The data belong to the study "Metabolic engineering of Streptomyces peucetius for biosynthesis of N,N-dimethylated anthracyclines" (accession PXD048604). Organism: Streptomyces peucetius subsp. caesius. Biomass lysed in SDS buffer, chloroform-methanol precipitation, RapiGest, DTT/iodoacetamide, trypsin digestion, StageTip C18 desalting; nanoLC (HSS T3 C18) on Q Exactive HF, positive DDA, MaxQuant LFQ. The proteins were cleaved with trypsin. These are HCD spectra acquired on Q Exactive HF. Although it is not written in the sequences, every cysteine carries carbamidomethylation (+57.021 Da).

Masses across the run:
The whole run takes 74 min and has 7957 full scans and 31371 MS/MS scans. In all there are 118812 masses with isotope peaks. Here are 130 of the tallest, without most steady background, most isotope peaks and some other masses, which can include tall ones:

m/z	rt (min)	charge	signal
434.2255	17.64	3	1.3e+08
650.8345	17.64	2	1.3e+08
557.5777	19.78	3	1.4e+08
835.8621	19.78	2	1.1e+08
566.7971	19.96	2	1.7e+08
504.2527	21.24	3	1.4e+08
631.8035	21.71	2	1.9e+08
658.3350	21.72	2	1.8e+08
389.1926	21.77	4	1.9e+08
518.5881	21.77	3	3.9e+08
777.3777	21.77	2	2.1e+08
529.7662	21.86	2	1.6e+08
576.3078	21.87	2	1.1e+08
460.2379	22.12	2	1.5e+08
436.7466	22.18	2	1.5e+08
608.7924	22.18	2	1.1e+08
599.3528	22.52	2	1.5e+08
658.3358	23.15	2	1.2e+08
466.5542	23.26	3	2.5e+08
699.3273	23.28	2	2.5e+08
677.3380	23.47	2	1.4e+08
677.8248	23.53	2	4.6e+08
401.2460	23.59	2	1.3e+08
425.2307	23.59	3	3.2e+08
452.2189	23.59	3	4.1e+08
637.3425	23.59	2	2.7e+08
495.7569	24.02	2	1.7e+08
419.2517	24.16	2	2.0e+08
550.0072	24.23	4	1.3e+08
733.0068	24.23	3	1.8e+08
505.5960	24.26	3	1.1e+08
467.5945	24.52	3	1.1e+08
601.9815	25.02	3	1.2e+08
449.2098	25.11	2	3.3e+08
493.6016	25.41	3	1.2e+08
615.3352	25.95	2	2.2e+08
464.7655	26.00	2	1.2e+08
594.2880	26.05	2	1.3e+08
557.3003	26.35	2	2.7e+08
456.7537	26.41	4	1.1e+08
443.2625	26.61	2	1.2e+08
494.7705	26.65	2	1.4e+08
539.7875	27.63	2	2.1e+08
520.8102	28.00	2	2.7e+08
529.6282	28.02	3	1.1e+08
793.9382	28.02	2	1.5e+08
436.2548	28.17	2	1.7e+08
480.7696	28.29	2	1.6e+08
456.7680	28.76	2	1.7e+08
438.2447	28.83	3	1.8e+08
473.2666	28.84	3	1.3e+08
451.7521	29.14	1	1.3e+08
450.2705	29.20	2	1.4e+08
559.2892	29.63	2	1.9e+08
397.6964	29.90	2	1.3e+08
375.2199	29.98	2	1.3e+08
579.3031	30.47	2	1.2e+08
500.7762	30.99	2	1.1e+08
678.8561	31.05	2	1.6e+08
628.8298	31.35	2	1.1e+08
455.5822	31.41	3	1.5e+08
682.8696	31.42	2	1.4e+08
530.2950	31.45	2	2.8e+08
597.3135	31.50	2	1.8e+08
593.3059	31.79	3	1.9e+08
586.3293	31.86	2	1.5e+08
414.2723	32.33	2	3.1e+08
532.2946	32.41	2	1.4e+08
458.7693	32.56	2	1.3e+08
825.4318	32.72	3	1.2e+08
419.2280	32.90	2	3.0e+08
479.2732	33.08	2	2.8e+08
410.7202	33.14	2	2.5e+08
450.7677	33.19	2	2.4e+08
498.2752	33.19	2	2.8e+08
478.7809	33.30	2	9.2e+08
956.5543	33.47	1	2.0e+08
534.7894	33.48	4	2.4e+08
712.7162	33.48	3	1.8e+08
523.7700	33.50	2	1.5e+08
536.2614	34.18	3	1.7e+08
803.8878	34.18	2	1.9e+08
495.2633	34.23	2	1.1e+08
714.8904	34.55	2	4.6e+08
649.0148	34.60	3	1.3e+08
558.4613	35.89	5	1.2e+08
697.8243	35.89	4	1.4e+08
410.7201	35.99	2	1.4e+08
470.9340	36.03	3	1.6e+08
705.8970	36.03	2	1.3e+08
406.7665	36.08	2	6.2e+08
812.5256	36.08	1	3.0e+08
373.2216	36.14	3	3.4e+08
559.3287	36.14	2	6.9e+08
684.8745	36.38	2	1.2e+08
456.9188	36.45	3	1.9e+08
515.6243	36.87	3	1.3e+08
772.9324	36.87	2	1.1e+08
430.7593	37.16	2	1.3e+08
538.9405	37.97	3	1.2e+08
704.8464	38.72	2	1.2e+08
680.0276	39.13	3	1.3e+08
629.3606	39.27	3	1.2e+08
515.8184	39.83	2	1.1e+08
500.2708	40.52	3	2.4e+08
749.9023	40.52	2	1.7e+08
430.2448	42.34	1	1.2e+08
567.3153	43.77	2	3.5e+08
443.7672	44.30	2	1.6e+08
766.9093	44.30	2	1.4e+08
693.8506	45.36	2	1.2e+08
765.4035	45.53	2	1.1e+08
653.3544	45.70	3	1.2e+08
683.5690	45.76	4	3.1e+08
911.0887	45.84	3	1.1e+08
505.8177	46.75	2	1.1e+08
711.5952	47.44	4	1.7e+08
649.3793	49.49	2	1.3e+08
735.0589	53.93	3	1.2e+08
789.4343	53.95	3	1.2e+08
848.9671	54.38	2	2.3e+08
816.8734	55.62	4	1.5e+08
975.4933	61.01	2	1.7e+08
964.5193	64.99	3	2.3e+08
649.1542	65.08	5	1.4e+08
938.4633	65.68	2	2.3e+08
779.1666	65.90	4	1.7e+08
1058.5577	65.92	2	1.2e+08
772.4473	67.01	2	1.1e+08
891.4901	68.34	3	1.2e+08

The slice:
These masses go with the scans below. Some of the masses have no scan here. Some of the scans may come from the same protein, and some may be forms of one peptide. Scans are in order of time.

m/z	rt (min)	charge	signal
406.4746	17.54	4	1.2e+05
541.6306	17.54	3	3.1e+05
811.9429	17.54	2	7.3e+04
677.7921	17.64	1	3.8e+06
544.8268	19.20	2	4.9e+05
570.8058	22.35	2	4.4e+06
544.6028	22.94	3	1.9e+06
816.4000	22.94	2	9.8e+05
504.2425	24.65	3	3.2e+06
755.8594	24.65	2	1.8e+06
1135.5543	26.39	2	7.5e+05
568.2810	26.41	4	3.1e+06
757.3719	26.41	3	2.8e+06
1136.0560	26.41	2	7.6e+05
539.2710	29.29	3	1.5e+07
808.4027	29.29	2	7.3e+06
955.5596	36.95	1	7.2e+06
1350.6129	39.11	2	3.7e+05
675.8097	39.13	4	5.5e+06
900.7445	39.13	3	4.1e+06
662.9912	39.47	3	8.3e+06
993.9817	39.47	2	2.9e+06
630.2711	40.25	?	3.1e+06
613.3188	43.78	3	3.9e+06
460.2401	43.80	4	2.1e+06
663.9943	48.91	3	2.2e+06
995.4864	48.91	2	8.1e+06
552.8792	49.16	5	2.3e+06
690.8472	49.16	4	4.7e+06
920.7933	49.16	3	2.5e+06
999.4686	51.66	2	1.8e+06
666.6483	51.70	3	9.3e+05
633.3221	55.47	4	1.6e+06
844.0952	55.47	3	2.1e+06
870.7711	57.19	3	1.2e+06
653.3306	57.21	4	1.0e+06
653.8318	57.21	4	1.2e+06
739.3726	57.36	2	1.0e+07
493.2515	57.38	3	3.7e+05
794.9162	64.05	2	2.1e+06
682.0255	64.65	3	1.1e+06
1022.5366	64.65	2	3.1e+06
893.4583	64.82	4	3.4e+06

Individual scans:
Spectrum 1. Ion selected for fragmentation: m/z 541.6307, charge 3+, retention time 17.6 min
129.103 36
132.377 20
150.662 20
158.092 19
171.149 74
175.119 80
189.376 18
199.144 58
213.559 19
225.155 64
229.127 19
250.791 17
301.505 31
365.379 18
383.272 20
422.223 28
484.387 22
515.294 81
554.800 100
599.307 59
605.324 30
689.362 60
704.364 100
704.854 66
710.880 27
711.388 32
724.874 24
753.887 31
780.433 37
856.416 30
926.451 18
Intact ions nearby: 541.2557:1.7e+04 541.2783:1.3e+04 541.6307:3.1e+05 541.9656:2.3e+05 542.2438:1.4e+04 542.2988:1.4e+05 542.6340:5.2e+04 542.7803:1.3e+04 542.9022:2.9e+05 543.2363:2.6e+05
First choice: VVARPAGERGDTPAAR (0.90)
Peak labels: b11 2+ 554.800, y14-NH3 2+ 704.364, y5 515.294, y1 175.119, a2 171.149, b14 2+ 689.362, y12 2+ 599.307, b2 199.144, b8 780.433, y15-NH3 2+ 753.887, b12 2+ 605.324, y8 2+ 422.223, b15 2+ 724.874, y1-NH3 158.092, y2-NH3 229.127

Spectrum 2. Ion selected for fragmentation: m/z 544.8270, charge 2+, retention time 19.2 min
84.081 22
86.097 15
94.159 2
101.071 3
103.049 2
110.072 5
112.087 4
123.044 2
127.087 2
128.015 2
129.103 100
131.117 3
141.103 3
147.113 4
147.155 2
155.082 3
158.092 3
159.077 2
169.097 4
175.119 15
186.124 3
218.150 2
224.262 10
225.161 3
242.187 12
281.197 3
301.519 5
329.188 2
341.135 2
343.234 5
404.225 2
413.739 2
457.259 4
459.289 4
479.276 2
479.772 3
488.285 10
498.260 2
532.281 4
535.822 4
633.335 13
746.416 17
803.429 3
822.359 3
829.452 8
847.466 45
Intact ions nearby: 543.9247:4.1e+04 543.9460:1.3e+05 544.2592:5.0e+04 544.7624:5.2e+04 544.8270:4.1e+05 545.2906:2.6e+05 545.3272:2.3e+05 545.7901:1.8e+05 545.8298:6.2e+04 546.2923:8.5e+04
First choice: IKTLTQQTR (0.99)
Peak labels: y7 847.466, immonium K-NH3 84.081, y6 746.416, y1 175.119, immonium L/I 86.097, y5 633.335, b2 242.187, y8 2+ 488.285, y7-H2O 829.452, b3 343.234, p-H2O 2+ 535.822, y4 532.281, immonium R-NH3 112.087, y8-NH3 2+ 479.772, b2-NH3 225.161, immonium Q 101.071, y1-NH3 158.092, y8-H2O 2+ 479.276, y3 404.225

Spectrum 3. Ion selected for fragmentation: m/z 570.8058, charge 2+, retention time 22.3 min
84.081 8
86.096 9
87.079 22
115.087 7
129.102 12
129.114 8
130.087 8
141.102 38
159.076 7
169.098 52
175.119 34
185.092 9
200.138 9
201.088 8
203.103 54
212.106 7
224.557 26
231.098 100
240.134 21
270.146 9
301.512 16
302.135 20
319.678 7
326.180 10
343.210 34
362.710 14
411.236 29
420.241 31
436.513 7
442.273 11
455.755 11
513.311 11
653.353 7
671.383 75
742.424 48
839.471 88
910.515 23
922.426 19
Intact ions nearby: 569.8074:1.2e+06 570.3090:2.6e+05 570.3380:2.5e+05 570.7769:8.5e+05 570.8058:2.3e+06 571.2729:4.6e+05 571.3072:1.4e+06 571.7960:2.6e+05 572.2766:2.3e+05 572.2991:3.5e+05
First choice: TEAPATGAVPAR (0.99)
Peak labels: b2 231.098, y9 839.471, y7 671.383, a2 203.103, int AP 169.098, y8 742.424, int AP-CO 141.102, y1 175.119, y3 343.210, y9 2+ 420.241, y9-H2O 2+ 411.236, y10 910.515, int APA 240.134, b3 302.135, y8-H2O 2+ 362.710, y10 2+ 455.755, y5 513.311, y4 442.273, y3-NH3 326.180, int PAT 270.146, int EA 201.088, immonium R 129.114, int TG 159.076

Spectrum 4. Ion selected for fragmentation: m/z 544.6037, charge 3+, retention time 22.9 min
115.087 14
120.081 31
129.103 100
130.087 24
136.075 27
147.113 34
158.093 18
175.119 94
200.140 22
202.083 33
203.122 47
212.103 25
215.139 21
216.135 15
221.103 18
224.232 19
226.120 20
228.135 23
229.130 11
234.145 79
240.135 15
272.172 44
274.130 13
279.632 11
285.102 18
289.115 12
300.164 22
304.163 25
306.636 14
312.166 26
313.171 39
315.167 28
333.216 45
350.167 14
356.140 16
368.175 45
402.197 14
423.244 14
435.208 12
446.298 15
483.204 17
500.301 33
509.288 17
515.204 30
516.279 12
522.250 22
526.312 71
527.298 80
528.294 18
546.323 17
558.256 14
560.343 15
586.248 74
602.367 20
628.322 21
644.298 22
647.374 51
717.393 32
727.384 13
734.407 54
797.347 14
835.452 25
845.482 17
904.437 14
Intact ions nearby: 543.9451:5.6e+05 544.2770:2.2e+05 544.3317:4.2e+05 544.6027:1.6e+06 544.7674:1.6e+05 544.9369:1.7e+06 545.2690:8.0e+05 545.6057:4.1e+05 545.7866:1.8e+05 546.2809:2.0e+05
First choice: MVHM(ox)APNTSSNIVSK (0.95)
Peak labels: y1-H2O 129.103, y2 234.145, b5 586.248, y7 734.407, y6 647.374, a2 203.122, y3 333.216, b3 368.175, y1 147.113, int SNI 315.167, y8 835.452, y1-NH3 130.087, b5-CH4SO 522.250, y4-NH3 2+ 215.139, int HM(ox)A 356.140, y4 446.298, y5 560.343, y2-H2O 216.135, b7 797.347, int SSNI 402.197, b3-H2O 350.167, a5 558.256, int SSN 289.115

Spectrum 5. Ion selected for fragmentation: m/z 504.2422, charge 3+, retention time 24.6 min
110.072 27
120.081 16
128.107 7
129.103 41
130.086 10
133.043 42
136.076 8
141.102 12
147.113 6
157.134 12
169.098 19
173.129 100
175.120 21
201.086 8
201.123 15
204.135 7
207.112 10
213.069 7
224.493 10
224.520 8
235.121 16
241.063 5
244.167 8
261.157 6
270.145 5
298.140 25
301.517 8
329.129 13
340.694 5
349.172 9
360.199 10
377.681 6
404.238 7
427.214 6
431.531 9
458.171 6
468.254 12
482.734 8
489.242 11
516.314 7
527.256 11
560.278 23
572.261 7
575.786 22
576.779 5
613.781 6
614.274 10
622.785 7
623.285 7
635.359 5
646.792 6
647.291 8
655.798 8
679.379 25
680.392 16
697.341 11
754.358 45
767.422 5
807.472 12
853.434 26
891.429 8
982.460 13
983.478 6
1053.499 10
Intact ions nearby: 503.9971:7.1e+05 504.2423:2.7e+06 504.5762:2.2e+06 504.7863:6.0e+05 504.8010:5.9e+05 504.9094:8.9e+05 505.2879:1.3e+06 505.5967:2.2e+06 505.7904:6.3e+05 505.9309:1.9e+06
First choice: SICPAEVGHAEQGR (0.99)
Peak labels: a2 173.129, y7 754.358, immonium C(cam) 133.043, immonium H 110.072, y8 853.434, int PAE 298.140, y5 560.278, y11 2+ 575.786, y1 175.120, int PA 169.098, b2 201.123, int CPA 329.129, y9 982.460, int PA-CO 141.102, y6 697.341, y4 489.242, y10 2+ 527.256, y10 1053.499, y3 360.199, y6 2+ 349.172, y12-NH3 2+ 647.291, y12 2+ 655.798, y9-H2O 2+ 482.734, int AE 201.086, y8 2+ 427.214, y12-H2O 2+ 646.792, int CPAE 458.171, y7 2+ 377.681

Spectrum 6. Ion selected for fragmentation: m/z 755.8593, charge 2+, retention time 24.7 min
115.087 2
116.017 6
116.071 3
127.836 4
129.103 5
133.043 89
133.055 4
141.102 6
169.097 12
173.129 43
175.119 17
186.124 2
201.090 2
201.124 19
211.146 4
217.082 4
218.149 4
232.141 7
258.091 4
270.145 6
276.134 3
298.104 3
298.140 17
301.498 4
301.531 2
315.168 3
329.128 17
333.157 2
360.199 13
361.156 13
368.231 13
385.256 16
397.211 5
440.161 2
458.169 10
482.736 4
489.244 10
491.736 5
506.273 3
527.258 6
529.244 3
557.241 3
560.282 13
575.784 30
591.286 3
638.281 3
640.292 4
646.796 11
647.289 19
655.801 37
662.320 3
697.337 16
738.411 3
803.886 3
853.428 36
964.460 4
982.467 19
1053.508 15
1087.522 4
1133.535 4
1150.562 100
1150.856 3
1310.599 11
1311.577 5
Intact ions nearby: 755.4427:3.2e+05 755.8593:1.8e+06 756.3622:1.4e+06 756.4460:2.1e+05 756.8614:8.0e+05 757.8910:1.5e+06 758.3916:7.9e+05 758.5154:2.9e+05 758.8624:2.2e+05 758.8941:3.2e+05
The same neutral mass as scan 5, in a different charge state and at about the same time. Shared peaks include scan 5's y5, y6, y8, y9, y10, y10 2+, y11 2+ and y12 2+.
First choice: SICPAEVGHAEQGR (0.99)
Peak labels: y11 1150.562, immonium C(cam) 133.043, a2 173.129, y12 2+ 655.801, y8 853.428, y11 2+ 575.784, b2 201.124, y9 982.467, y12-NH3 2+ 647.289, y1 175.119, int PAE 298.140, int CPA 329.128, y6 697.337, y10 1053.508, b3 361.156, y5 560.282, y3 360.199, int PA 169.097, y12-H2O 2+ 646.796, y12 1310.599, int CPAE 458.169, y4 489.244, y2 232.141, int PA-CO 141.102, y10 2+ 527.258, int PAEV 397.211, y9 2+ 491.736, y11-NH3 1133.535, y9-H2O 2+ 482.736, b12 2+ 640.292, y9-H2O 964.460, int CP 258.091, int PAEVGH 591.286, b5 529.244, a3 333.157

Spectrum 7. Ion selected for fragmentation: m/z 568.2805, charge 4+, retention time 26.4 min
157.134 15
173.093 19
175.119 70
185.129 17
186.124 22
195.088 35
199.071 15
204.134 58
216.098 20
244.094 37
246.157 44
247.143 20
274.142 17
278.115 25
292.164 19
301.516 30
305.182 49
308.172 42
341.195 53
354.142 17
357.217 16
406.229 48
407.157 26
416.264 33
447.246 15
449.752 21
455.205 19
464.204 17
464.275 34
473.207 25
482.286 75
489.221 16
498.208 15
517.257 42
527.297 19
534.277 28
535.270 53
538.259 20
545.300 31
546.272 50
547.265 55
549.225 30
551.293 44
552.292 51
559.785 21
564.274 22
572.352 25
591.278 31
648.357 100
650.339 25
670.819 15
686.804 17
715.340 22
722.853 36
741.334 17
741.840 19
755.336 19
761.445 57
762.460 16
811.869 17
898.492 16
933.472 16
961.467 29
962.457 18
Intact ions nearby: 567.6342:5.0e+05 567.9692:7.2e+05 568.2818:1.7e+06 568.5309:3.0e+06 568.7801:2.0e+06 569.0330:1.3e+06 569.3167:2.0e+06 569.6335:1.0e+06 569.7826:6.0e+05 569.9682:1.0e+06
First choice: KYNEYKSQDSEHLLETTGK (0.99)
Peak labels: y6 648.357, y2 204.134, y7 761.445, y5 535.270, y3 305.182, y4 406.229, y5-H2O 517.257, y13 2+ 722.853, int YNE 407.157, y2-H2O 186.124, y8 2+ 449.752, b12 2+ 755.336, b2 292.164, b13 2+ 811.869, int SEH 354.142, b11 2+ 686.804, y8 898.492, y12-NH3 2+ 670.819

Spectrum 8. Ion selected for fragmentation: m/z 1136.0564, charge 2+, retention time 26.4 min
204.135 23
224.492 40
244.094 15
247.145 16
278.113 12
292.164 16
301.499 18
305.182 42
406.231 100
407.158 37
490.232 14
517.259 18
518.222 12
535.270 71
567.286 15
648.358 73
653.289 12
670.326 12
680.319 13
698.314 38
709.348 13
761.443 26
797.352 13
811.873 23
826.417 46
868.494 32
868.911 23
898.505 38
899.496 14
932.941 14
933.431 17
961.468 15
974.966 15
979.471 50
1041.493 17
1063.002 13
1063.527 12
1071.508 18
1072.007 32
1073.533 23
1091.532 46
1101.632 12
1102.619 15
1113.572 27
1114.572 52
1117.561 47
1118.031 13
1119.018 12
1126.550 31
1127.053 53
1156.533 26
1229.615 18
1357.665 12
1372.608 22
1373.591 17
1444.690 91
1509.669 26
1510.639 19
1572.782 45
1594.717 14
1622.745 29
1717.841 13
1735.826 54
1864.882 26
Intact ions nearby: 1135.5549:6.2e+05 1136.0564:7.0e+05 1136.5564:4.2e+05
First choice: KYNEYKSQDSEHLLETTGK isolated at M+1 (0.98)
Peak labels: y4 406.231, y13 1444.690, y6 648.358, y5 535.270, b14 1735.826, p-NH3 2+ 1127.053, y10 1114.572, b6 826.417, y14 1572.782, y3 305.182, y8 898.505, b5 698.314, int YNE 407.158, y18 2+ 13C 1072.007, p-H2O 2+ 1126.550, b13 1622.745, b9 1156.533, b15 1864.882, y7 761.443, b12 1509.669, y2 204.135, b13 2+ 811.873, b11 1372.608, y18 2+ 1071.508, y5-H2O 517.259, y11 1229.615, b8 1041.493, b2 292.164, b16-NH3 2+ 974.966, int NE 244.094, b15 2+ 932.941, y18-NH3 2+ 1063.002, b14-H2O 1717.841, y12-H2O 2+ 670.326, y12 1357.665, b4-NH3 518.222, int YN 278.113

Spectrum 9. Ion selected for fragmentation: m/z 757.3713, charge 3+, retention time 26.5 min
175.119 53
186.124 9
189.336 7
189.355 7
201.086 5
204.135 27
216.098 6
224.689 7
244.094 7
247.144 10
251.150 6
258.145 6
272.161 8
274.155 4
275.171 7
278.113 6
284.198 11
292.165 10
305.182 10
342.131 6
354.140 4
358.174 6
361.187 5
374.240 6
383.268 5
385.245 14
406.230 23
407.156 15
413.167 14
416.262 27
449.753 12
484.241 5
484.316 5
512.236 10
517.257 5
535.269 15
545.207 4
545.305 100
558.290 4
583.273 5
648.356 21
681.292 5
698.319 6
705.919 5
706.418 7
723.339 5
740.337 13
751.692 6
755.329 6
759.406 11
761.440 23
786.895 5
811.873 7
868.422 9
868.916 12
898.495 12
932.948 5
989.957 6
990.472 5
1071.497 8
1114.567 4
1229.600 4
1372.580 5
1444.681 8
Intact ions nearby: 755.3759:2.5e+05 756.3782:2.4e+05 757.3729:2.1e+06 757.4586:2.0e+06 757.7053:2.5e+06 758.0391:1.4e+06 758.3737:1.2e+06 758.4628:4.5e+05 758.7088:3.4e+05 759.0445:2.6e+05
The same neutral mass as scan 7, in a different charge state and at about the same time. Recurring here: scan 7's y2, y3, y4, y5, y6, y7, y8 and y8 2+.
First choice: KYNEYKSQDSEHLLETTGK (0.99)
Peak labels: y2 204.135, y7 761.440, y4 406.230, y6 648.356, int YNE 407.156, y5 535.269, b14 2+ 13C 868.916, y8 2+ 449.753, y8 898.495, y3 305.182, b2 292.165, y2-H2O 186.124, b14 2+ 868.422, y18 2+ 1071.497, y13 1444.681, b13 2+ 811.873, b12 2+ 755.329, b5 698.319, y17 2+ 989.957, p-NH3 3+ 751.692, b11 1372.580, y5-H2O 517.257, b15 2+ 932.948, y14 2+ 786.895, b5-NH3 681.292, int SEH 354.140, b2-H2O 274.155, y10 1114.567, y11 1229.600

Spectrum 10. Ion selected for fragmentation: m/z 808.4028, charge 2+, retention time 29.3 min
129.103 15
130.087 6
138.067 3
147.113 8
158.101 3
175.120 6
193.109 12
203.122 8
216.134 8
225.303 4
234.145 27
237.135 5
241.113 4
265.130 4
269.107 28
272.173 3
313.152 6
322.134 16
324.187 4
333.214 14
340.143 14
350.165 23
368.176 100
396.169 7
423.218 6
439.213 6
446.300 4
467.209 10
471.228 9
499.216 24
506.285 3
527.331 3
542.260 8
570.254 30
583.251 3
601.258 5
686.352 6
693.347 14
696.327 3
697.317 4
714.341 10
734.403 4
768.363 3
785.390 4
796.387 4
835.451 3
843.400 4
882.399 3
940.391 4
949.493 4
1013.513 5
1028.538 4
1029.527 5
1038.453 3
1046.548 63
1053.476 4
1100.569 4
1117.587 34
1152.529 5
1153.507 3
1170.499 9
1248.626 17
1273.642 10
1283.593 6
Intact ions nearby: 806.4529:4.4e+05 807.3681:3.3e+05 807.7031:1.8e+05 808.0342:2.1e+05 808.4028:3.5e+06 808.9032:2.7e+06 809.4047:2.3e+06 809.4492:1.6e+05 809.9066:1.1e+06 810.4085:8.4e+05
Against scan 4, the neutral mass is about 16.00 Da lighter. The peaks in common include scan 4's b3, y1, y2, y3, y4, y7 and y8. Shifted by that mass: scan 4's b5 to 570.254.
First choice: MVHMAPNTSSNIVSK (0.99)
Peak labels: b3 368.176, y10 1046.548, y11 1117.587, b5 570.254, int HM 269.107, y2 234.145, b4 499.216, b3-H2O 350.165, y12 1248.626, y1-H2O 129.103, y13 2+ 693.347, int HMA 340.143, y3 333.214, b11 1170.499, y1 147.113, a2 203.122, a5 542.260, y2-H2O 216.134, int VHMA 439.213, b12 1283.593, int PNT 313.152, y1-NH3 130.087, int PNTSSN 601.258, int VH 237.135, y10-NH3 1029.527, int HM-CO 241.113, y10-H2O 1028.538, y7 734.403, y9 949.493, y4 446.300, y11-NH3 1100.569, y8 835.451, b8 882.399, b10-H2O 1038.453

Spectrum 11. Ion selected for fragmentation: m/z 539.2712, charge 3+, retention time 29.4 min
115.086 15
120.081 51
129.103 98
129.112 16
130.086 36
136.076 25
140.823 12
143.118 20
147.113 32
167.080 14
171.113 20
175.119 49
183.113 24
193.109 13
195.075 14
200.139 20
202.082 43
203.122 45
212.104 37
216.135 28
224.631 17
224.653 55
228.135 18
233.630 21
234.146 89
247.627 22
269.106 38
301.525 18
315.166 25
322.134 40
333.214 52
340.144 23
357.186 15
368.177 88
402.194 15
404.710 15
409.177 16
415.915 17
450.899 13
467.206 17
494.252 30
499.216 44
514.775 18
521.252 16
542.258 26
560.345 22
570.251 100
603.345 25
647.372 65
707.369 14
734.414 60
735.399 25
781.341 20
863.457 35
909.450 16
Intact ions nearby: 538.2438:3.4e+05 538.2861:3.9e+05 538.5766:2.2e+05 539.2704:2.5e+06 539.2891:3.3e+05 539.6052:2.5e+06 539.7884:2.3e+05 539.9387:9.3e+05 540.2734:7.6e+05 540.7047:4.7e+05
The same neutral mass as scan 10, in a different charge state and at about the same time. Shared peaks include scan 10's b3, b4, b5, y1, y2, y3 and y7.
First choice: MVHMAPNTSSNIVSK (0.99)
Peak labels: b5 570.251, y1-H2O 129.103, y2 234.146, b3 368.177, y6 647.372, y7 734.414, y3 333.214, a2 203.122, b4 499.216, y1-NH3 130.086, y1 147.113, y2-H2O 216.135, a5 542.258, int SNI 315.166, int HMA 340.144, y5 560.345, b7 781.341, y10-H2O 2+ 514.775

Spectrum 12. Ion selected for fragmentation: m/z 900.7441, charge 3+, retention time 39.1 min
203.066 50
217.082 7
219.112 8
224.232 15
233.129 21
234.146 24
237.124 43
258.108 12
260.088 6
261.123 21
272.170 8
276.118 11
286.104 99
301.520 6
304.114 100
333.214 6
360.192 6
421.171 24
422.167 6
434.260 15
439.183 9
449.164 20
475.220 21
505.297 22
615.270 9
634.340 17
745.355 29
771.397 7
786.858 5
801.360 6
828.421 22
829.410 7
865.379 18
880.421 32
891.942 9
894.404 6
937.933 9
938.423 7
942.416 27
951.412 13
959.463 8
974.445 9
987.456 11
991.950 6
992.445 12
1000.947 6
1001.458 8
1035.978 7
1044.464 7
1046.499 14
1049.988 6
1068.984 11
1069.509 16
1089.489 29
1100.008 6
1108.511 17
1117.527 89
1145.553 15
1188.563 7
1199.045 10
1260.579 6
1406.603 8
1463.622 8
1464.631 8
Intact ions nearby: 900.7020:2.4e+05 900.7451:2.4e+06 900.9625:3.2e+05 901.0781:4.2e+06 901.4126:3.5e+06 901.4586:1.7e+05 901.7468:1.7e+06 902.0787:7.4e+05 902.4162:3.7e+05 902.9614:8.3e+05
First choice: SDTYPYVDVREDDVSMGHEATVSK (0.99)
Peak labels: b3 304.114, b3-H2O 286.104, y20 2+ 1117.527, b2 203.066, y16 2+ 880.421, y9-NH3 942.416, y2 234.146, y5 505.297, y8 828.421, int YP-CO 233.129, int PYVD 475.220, int YP 261.123, b4-H2O 449.164, y6 634.340, y20-H2O 2+ 1108.511, y4 434.260, y11 1145.553, y10 1046.499, y19 2+ 1068.984, y18 2+ 987.456, a3 276.118, y21 2+ 1199.045, y17 2+ 937.933, y9 959.463, y7 771.397, int DT 217.082, y3 333.214, int PYV 360.192, y12 1260.579

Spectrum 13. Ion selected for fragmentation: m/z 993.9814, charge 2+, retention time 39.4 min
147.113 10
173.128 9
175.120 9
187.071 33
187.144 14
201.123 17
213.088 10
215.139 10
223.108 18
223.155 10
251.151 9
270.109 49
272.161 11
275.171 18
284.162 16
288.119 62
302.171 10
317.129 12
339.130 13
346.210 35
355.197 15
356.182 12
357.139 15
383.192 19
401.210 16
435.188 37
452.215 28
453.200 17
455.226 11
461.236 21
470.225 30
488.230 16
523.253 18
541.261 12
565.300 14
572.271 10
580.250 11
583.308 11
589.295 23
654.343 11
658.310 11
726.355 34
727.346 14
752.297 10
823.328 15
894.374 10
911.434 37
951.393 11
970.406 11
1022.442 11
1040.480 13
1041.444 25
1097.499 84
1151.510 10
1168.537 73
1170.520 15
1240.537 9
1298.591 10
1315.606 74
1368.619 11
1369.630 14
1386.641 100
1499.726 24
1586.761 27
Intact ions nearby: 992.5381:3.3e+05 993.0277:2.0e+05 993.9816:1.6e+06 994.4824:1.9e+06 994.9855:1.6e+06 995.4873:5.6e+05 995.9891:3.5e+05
First choice: GETLSIAFAGEGQHQDAGAK (0.99)
Peak labels: y14 1386.641, y11 1097.499, y13 1315.606, y12 1168.537, b3 288.119, b3-H2O 270.109, y9 911.434, y4 346.210, y7 726.355, b2 187.071, b5-H2O 470.225, y16 1586.761, y15 1499.726, y6 589.295, y5 461.236, b4-H2O 383.192, y3 275.171, y2-NH3 201.123, int TLS-H2O 284.162, y14-H2O 13C 1369.630, int TL-CO 187.144, y10 1040.480, int SIA 272.161, y14-H2O 1368.619, y13 2+ 658.310, b7-H2O 654.343, b6-H2O 583.308, int TL 215.139, y6-NH3 572.271, int TLS 302.171, y1 147.113, y12-NH3 1151.510

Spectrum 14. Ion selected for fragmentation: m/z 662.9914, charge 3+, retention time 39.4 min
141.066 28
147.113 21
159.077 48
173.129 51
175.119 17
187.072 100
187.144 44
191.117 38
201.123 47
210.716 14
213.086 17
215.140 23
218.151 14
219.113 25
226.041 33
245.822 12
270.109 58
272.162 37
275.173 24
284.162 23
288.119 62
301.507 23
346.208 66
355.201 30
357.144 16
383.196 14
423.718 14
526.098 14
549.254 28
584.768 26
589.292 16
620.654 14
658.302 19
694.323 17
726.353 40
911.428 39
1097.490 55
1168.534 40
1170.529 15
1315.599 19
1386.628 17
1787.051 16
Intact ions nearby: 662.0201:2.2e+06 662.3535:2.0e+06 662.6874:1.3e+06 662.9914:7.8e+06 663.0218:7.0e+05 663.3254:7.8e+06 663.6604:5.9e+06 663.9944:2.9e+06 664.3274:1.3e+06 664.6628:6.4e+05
Same neutral mass as scan 13, at another charge and at about the same time. The peaks in common include scan 13's y6, y7, y9, y11, y12, y13, y13 2+ and y14.
First choice: GETLSIAFAGEGQHQDAGAK (0.99)
Peak labels: b2 187.072, y4 346.208, b3 288.119, b3-H2O 270.109, y11 1097.490, a2 159.077, y2-NH3 201.123, int TL-CO 187.144, y7 726.353, y12 1168.534, y9 911.428, int AF-CO 191.117, int SIA 272.162, y11 2+ 549.254, y12 2+ 584.768, int AF 219.113, y3 275.173, int TL 215.140, y1 147.113, y13 2+ 658.302, y13 1315.599, y14 1386.628, y6 589.292, b4-H2O 383.196, y2 218.151

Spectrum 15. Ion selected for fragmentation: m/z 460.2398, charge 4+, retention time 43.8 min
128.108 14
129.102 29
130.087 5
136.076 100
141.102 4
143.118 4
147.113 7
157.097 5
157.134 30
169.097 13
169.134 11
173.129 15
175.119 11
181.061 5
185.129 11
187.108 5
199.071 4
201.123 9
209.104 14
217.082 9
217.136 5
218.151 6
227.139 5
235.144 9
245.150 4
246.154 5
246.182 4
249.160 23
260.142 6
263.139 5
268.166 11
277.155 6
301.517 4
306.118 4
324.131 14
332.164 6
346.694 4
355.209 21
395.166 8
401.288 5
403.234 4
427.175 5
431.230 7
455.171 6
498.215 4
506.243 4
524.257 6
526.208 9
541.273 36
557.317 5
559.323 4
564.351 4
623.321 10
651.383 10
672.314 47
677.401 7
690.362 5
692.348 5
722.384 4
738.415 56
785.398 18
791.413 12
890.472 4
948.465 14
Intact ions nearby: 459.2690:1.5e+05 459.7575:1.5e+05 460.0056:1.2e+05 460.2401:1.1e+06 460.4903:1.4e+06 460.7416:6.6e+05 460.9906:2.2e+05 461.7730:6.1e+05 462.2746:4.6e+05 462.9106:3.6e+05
First choice: VTMKYPAVYLMGEHAK (0.99)
Peak labels: immonium Y 136.076, y6 672.314, y5 541.273, y1-H2O 129.102, int YL-CO 249.160, y3 355.209, y7 785.398, a2 173.129, y8 948.465, int HA 209.104, int GEH 324.131, int PA 169.097, b7 791.413, int PAV 268.166, b5 623.321, int VY-CO 235.144, b2 201.123, int GEHA 395.166, y1 147.113, int YPAV 431.230, int MGEH 455.171, int TMKY 524.257, b3 332.164, int YL 277.155, int MK 260.142, y2 218.151, int VY 263.139, y1-NH3 130.087, int PA-CO 141.102, int GEH-H2O 306.118

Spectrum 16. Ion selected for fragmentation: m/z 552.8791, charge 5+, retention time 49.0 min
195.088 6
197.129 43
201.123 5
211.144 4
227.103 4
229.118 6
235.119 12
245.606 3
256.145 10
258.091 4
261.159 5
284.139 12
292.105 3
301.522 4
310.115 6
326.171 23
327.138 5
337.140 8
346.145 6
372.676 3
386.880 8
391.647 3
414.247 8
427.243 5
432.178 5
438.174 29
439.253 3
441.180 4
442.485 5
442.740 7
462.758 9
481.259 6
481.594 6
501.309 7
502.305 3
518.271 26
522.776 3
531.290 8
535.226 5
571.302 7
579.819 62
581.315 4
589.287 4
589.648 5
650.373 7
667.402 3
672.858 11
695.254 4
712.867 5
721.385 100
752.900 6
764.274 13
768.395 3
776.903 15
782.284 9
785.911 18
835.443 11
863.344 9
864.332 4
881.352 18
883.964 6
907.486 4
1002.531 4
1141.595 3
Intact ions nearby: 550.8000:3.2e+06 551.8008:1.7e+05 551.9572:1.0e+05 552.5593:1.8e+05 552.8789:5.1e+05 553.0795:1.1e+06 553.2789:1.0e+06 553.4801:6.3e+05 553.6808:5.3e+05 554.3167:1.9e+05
First choice: GHDQPCSVLPVEPWPHAWPRPAAR (0.99)
Peak labels: y12 2+ 721.385, y10 2+ 579.819, int PV 197.129, b4 438.174, int PVE 326.171, y13 2+ 785.911, b8 881.352, y13-H2O 2+ 776.903, b7-H2O 764.274, int PH 235.119, int PW 284.139, y14 2+ 835.443, y11 2+ 672.858, int PW-CO 256.145, b7 782.284, b8-H2O 863.344, y8 2+ 462.758, y10 3+ 386.880, y9 2+ 531.290, y4 414.247, y10-NH3 2+ 571.302, y6-NH3 650.373, y12 3+ 13C 481.594, int VE 229.118, y12 3+ 481.259, b3 310.115, y15 2+ 883.964, b2 195.088, b8-H2O 2+ 432.178, int VE-CO 201.123, y7 2+ 427.243, y12-NH3 2+ 712.867, y15 3+ 589.648, b5 535.226, y8-NH3 907.486, int EP 227.103, b8-NH3 864.332, b6 695.254, int LP 211.144, b8 2+ 441.180, int PC 258.091, int PWPHA 589.287, y10-NH3 1141.595, b7 2+ 391.647, y9-NH3 2+ 522.776, int LPVE 439.253, b3-H2O 292.105, y6 667.402

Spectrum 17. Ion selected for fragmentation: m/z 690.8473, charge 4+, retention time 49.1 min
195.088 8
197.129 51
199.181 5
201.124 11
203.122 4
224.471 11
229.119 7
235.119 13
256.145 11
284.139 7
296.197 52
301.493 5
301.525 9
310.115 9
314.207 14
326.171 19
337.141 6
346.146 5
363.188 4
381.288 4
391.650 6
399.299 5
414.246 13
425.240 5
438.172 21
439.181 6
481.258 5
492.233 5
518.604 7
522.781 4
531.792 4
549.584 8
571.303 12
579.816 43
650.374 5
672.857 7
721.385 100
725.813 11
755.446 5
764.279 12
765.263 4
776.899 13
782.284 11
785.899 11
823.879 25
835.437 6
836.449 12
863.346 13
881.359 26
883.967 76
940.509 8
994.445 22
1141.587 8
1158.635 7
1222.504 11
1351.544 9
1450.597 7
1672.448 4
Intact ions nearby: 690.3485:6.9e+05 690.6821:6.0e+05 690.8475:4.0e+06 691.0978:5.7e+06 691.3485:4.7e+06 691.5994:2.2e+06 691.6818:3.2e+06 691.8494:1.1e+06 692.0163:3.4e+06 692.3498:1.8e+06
Same neutral mass as scan 16, at another charge and at about the same time. Shared peaks include that scan's y4, y10 2+, y11 2+, y12 2+, y12 3+, y13 2+, y14 2+ and y15 2+.
First choice: GHDQPCSVLPVEPWPHAWPRPAAR (0.99)
Peak labels: y12 2+ 721.385, y15 2+ 883.967, int PV 197.129, y10 2+ 579.816, b8 881.359, b9 994.445, b4 438.172, int PVE 326.171, int PH 235.119, y13-H2O 2+ 776.899, y4 414.246, b8-H2O 863.346, y7-NH3 836.449, b7-H2O 764.279, y10-NH3 2+ 571.303, b7 782.284, int PW-CO 256.145, y13 2+ 785.899, b3 310.115, y16 2+ 940.509, y10-NH3 1141.587, b2 195.088, y11 2+ 672.857, y10 1158.635, int PW 284.139, int VE 229.119, b7 2+ 391.650, y14 2+ 835.437, int WPHA 492.233, y6-NH3 650.374, y12 3+ 481.258, b7-NH3 765.263, y9-NH3 2+ 522.781
Likely interfering peptide: LSLIPVVEGEDEAKDDTDK (3+, m/z 691.68): b2 201.124, b3 314.207, y3 363.188, y11 1222.504, y12 1351.544

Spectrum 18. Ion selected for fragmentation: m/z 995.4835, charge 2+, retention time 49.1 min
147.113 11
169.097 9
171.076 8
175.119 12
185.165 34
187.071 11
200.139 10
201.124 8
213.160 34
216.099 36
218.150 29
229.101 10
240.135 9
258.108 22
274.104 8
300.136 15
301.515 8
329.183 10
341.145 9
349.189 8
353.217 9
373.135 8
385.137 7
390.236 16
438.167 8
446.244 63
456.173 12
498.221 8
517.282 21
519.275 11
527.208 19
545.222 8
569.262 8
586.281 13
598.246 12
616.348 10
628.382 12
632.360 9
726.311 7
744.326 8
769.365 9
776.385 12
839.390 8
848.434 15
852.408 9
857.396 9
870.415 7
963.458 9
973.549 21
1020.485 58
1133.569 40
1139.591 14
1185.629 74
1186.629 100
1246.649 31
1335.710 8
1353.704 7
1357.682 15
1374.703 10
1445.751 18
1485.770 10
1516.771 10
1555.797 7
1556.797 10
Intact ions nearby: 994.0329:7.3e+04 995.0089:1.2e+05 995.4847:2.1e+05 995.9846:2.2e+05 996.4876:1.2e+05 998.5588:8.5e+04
First choice: TDGEAAAQLLGDTDLETAAK (0.99)
Peak labels: y10 1020.485, y11 1133.569, y12 1246.649, y2 218.150, int GEA 258.108, b6-H2O 527.208, y14 1445.751, y4 390.236, y13-NH3 1357.682, y8 848.434, b7-H2O 598.246, b5-H2O 456.173, y1 147.113, y5 519.275, y15 1516.771, y2-H2O 200.139, y13 1374.703, y9 963.458, y6 632.360, b9 857.396, b3 274.104, b9-H2O 839.390, b8 744.326, b6 545.222, int DGEA 373.135, y2-NH3 201.124, b4-H2O 385.137, b8-H2O 726.311

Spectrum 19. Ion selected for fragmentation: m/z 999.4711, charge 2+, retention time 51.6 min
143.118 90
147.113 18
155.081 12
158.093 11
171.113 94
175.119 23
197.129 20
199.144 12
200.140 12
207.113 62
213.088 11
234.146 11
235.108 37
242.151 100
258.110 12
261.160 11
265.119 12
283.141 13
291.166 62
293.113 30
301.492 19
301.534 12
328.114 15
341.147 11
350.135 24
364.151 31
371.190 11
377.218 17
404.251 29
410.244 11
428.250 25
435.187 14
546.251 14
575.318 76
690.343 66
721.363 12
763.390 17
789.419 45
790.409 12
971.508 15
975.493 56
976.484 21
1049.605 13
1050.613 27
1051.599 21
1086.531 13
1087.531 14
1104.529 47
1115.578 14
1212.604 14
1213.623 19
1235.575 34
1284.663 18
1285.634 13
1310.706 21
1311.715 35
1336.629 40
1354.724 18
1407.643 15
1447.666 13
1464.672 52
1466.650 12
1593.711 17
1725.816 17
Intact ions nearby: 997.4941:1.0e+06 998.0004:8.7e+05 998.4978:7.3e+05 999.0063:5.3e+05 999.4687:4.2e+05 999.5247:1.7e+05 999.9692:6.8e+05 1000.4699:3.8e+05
First choice: AVAYEGATMEWVDGNIGSK (0.99)
Peak labels: b3 242.151, b2 171.113, a2 143.118, y6 575.318, y7 690.343, int AY-CO 207.113, y3 291.166, y9 975.493, y14 1464.672, y10 1104.529, y8 789.419, y12 1336.629, int AY 235.108, y11 1235.575, int AYE 364.151, int YE 293.113, y4 404.251, int YEG 350.135, y1 147.113, y15 1593.711, y13 1407.643, y10-H2O 13C 1087.531, y10-H2O 1086.531, y14-NH3 1447.666, int YE-CO 265.119, int EGA 258.110, y2 234.146

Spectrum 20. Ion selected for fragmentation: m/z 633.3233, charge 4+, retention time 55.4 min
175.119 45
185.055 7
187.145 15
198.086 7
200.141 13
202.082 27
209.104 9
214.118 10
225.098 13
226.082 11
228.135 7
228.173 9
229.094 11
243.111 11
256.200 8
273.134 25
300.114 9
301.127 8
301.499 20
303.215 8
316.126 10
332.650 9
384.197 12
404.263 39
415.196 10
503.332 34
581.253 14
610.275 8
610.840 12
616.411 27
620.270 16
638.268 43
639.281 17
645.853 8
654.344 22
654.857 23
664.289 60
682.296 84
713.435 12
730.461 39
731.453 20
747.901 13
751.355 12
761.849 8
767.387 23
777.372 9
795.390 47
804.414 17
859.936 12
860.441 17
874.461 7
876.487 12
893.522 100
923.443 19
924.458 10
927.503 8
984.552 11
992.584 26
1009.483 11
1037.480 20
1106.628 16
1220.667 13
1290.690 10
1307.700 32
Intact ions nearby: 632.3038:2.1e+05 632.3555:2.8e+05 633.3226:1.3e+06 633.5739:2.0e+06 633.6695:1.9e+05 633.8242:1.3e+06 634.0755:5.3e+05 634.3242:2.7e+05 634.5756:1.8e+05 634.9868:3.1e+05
First choice: CRYTTIQNWSNNVYNLVTKR (0.99)
Peak labels: y7 893.522, b5 682.296, b5-H2O 664.289, b6 795.390, y1 175.119, y6 730.461, y3 404.263, y4 503.332, y11 1307.700, int SN 202.082, y5 616.411, y8 992.584, int NW-CO 273.134, a6 767.387, y11 2+ 654.344, b8 1037.480, b7 923.443, y14-NH3 2+ 13C 860.441, y13 2+ 804.414, y9 1106.628, b4 581.253, y10 1220.667, int NL-CO 200.141, y14-NH3 2+ 859.936, y10 2+ 610.840, y6-NH3 713.435, y7-NH3 876.487, int NN 229.094, a8 1009.483, y11-NH3 1290.690, int NV 214.118, int SNN 316.126, int SNNV 415.196, b5-H2O 2+ 332.650, b2-NH3 300.114, b6-H2O 777.372, y2 303.215, int NW 301.127, y11-NH3 2+ 645.853, int NL 228.135

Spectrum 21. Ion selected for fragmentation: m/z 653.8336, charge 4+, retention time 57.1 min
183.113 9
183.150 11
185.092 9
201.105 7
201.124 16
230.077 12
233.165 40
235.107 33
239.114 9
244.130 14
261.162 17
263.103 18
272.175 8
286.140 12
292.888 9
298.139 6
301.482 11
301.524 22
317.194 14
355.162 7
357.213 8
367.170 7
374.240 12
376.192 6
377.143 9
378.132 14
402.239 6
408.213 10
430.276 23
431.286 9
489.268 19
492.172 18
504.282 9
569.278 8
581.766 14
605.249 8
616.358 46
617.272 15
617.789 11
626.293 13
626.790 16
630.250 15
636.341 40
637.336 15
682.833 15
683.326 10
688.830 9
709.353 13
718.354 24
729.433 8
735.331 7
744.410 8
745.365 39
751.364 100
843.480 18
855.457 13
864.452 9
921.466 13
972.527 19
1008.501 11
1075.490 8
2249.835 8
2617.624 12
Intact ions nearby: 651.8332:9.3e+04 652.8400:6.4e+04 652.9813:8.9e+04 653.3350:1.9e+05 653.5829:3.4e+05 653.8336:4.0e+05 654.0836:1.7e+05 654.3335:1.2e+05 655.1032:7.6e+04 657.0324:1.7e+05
First choice: LFDKKPMPSWGSDLSGIDFDNIK isolated at M+2 (0.99)
Peak labels: y6 751.364, y5 636.341, a2 233.165, b13 2+ 745.365, y4 489.268, int DFDN 492.172, b2 261.162, b4-NH3 2+ 244.130, int DFD 378.132, y8 921.466, int GID 286.140, y3 374.240, y9 1008.501, y7 864.452, b4 504.282, b6 729.433, y3-NH3 357.213, b3 376.192

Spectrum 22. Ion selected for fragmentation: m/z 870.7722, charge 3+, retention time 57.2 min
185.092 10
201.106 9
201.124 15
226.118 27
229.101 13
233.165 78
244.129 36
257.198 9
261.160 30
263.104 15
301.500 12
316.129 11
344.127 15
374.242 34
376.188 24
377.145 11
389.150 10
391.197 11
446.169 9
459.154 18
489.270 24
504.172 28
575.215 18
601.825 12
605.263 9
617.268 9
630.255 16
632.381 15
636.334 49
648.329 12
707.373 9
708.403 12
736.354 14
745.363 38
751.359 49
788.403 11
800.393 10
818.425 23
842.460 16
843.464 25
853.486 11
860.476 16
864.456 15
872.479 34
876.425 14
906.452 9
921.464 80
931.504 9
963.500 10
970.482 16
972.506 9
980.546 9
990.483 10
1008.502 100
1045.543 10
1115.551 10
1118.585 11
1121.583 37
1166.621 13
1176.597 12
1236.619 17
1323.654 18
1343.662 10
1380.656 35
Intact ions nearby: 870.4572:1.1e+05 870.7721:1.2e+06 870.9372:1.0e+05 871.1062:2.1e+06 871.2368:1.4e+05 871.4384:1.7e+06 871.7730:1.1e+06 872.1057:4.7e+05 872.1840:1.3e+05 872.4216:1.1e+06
First choice: LFDKKPMPSWGSDLSGIDFDNIK (0.99)
Peak labels: y9 1008.502, y8 921.464, a2 233.165, y6 751.359, y5 636.334, b13 2+ 745.363, y10 1121.583, b4-NH3 2+ 244.129, y13 1380.656, y3 374.242, b2 261.160, y4 489.270, b3 376.188, y12 1323.654, y11 1236.619, b7 860.476, b7-H2O 842.460, int PSWGSD 630.255, y7 864.456, int FD 263.104, int LS 201.124, b5 632.381, b13-H2O 2+ 736.354, int PM 229.101, int FDN 377.145, int FDK 391.197, int PS 185.092, y9-H2O 990.483, int PM-CO 201.106, int WGSD 446.169, int KK 257.198

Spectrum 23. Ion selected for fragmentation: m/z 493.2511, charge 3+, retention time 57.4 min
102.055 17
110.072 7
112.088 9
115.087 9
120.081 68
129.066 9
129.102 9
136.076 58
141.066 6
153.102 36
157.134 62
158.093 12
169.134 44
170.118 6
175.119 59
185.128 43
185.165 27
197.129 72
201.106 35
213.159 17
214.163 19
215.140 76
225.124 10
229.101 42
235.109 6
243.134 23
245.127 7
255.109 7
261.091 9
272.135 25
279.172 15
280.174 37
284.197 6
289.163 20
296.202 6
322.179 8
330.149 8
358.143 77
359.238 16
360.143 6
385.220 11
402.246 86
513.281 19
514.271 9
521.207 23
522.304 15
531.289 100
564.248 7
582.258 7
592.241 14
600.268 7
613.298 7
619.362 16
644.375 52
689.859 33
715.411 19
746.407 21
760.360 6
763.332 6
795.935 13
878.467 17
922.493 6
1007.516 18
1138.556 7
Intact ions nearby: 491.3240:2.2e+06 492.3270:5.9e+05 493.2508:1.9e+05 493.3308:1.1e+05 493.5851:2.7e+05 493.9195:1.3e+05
First choice: ELPMEYALELNR (0.99)
Peak labels: y4 531.289, y3 402.246, int PME 358.143, a2 215.140, int AL-CO 157.134, y1 175.119, immonium Y 136.076, y5 644.375, int AL 185.128, int PM 229.101, int PM-CO 201.106, y2-NH3 272.135, int PMEY 521.207, b2 243.134, y2 289.163, y6 715.411, y4-H2O 513.281, y8 1007.516, a1 102.055, y7 878.467, int PMEYA 592.241, y1-NH3 158.093, y3-NH3 385.220, b2-H2O 225.124, int ME 261.091, immonium R-NH3 112.088, b3-H2O 322.179, b5 600.268, y9 1138.556, b5-H2O 582.258, b6 763.332, int YA 235.109

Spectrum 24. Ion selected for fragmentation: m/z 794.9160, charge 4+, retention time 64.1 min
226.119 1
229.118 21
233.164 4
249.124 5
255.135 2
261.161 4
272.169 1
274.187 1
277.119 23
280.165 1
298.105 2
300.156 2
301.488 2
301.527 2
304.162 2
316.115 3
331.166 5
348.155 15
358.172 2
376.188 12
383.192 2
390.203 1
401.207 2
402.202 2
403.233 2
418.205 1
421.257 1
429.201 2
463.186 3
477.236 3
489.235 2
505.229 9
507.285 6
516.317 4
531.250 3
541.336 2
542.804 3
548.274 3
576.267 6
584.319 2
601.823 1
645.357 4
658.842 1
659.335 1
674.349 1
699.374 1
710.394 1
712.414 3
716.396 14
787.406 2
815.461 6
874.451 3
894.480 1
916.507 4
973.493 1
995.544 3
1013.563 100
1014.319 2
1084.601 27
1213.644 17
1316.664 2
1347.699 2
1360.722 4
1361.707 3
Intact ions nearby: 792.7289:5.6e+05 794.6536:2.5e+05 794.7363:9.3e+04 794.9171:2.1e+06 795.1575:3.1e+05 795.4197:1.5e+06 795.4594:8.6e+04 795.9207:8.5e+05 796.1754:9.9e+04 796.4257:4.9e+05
First choice: LFDKKPMPSWGSDLSGIDFDNIKYFVR isolated at M+1 (0.90)
Peak labels: b3 376.188, a2 233.164, b2 261.161, y5 712.414, y10 1316.664, y4 584.319, b3-H2O 358.172, y13 2+ 787.406, y17 2+ 973.493, y2 274.187, y10 2+ 658.842, y3 421.257

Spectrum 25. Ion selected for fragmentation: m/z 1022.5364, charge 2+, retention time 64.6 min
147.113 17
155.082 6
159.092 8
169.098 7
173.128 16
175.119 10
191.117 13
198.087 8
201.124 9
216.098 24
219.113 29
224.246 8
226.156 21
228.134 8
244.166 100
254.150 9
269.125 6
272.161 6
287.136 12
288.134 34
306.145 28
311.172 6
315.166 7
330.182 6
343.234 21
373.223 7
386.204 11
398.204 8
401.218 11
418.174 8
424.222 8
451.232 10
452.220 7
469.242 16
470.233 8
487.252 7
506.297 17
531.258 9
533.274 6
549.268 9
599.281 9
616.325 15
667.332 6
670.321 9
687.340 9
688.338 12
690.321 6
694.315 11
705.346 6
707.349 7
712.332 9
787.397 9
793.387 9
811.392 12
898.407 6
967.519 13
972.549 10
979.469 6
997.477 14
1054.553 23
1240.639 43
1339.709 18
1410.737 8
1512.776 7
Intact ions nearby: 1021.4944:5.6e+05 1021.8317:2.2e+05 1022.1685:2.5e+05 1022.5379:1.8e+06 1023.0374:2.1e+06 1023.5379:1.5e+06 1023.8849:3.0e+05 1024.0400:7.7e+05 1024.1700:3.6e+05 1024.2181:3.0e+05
First choice: FASLNTAVWSGGSFIYVPK (0.99)
Peak labels: y2 244.166, y11 1240.639, b3-H2O 288.134, b2 219.113, b3 306.145, int NT 216.098, y10 1054.553, y3 343.234, y2-H2O 226.156, y12 1339.709, y4 506.297, y1 147.113, int SL-CO 173.128, y9 967.519, a2 191.117, int NTA 287.136, b7-NH3 688.338, int ASLN 386.204, b4-H2O 401.218, int ASL-H2O 254.150, int SL 201.124, b8-NH3 787.397, b7-H2O 687.340, y13 1410.737, int NT-H2O 198.087, immonium W 159.092, int FIY 424.222, int LN 228.134, int SLN 315.166, int ASL 272.161, int NTA-H2O 269.125, b5 533.274

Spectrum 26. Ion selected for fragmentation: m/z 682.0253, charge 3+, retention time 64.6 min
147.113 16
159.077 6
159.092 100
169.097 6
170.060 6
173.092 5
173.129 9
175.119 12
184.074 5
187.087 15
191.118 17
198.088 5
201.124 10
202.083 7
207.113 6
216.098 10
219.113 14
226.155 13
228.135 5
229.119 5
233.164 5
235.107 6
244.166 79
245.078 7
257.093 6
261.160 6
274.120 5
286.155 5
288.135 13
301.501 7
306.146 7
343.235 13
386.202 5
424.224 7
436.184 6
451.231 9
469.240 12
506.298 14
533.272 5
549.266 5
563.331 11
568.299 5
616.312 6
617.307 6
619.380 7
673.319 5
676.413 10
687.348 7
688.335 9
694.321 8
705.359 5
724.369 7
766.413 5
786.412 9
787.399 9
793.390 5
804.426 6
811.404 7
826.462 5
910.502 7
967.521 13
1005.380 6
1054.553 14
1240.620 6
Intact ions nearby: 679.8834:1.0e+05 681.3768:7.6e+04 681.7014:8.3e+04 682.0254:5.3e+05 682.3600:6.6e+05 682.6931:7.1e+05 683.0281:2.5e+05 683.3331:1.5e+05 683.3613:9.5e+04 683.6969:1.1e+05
Same neutral mass as scan 25, in a different charge state and at about the same time. The peaks in common include scan 25's b5, y1, y2, y3, y4, y9, y10 and y11.
First choice: FASLNTAVWSGGSFIYVPK (0.99)
Peak labels: immonium W 159.092, y2 244.166, a2 191.118, y1 147.113, y10 1054.553, b2 219.113, y4 506.298, y3 343.235, b3-H2O 288.135, y2-H2O 226.155, y9 967.521, int NT 216.098, int SL 201.124, b7-NH3 688.335, b8-H2O 786.412, b8-NH3 787.399, int SL-CO 173.129, b3 306.146, y5 619.380, b7-H2O 687.348, y8 910.502, int SGG 202.083, int FIY 424.224, y11 1240.620, b6-H2O 616.312, int FI 261.160, int AS 159.077, int SF 235.107, b8 804.426, int SF-CO 207.113, int WS 274.120, int NT-H2O 198.088, b7 705.359, int VW 286.155, int ASLN 386.202, int FI-CO 233.164, b5 533.272, int LN 228.135, int TA 173.092

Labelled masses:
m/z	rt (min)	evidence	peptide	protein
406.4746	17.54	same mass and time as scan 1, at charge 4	VVARPAGERGDTPAAR	-
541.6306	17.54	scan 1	VVARPAGERGDTPAAR	-
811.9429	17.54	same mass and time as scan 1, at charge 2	VVARPAGERGDTPAAR	-
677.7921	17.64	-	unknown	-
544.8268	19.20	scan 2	IKTLTQQTR	-
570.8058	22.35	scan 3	TEAPATGAVPAR	-
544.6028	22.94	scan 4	MVHM(ox)APNTSSNIVSK	sufB
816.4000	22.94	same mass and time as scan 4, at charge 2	MVHM(ox)APNTSSNIVSK	sufB
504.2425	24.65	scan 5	SICPAEVGHAEQGR	-
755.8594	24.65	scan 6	SICPAEVGHAEQGR	-
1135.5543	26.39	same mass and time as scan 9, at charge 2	KYNEYKSQDSEHLLETTGK	-
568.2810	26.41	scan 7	KYNEYKSQDSEHLLETTGK	-
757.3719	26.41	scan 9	KYNEYKSQDSEHLLETTGK	-
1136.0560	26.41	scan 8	KYNEYKSQDSEHLLETTGK isolated at M+1	-
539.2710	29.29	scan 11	MVHMAPNTSSNIVSK	sufB
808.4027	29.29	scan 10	MVHMAPNTSSNIVSK	sufB
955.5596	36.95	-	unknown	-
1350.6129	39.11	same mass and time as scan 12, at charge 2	SDTYPYVDVREDDVSMGHEATVSK	sufB
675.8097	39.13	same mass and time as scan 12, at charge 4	SDTYPYVDVREDDVSMGHEATVSK	sufB
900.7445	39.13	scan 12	SDTYPYVDVREDDVSMGHEATVSK	sufB
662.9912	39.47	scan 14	GETLSIAFAGEGQHQDAGAK	sufB
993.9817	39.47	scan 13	GETLSIAFAGEGQHQDAGAK	sufB
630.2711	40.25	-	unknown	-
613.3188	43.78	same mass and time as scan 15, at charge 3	VTMKYPAVYLMGEHAK	sufB
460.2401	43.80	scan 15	VTMKYPAVYLMGEHAK	sufB
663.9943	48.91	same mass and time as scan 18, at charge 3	TDGEAAAQLLGDTDLETAAK	-
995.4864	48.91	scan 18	TDGEAAAQLLGDTDLETAAK	-
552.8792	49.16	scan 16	GHDQPCSVLPVEPWPHAWPRPAAR	-
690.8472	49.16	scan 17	GHDQPCSVLPVEPWPHAWPRPAAR	-
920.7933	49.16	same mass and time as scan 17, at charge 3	GHDQPCSVLPVEPWPHAWPRPAAR	-
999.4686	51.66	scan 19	AVAYEGATMEWVDGNIGSK	sufB
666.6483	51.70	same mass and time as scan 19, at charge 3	AVAYEGATMEWVDGNIGSK	sufB
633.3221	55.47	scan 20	CRYTTIQNWSNNVYNLVTKR	sufB
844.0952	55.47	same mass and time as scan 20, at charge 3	CRYTTIQNWSNNVYNLVTKR	sufB
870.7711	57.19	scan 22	LFDKKPMPSWGSDLSGIDFDNIK	sufB
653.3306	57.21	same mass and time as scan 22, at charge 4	LFDKKPMPSWGSDLSGIDFDNIK	sufB
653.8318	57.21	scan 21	LFDKKPMPSWGSDLSGIDFDNIK isolated at M+2	sufB
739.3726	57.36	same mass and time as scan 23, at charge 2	ELPMEYALELNR	sufB
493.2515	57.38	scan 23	ELPMEYALELNR	sufB
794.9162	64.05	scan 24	LFDKKPMPSWGSDLSGIDFDNIKYFVR isolated at M+1	sufB
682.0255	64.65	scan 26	FASLNTAVWSGGSFIYVPK	sufB
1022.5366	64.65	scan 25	FASLNTAVWSGGSFIYVPK	sufB
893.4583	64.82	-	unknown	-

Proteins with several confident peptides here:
- Scans 4, 10, 11, 12, 13, 14, 15, 19, 20, 21, 22, 23, 24, 25 and 26: 10 peptides of Fe-S cluster assembly protein SufB (sufB, A0ABY6I3C7). These scans cover residues 64-90, 180-198, 264-353, 394-417 and 451-462 of its 473 residues.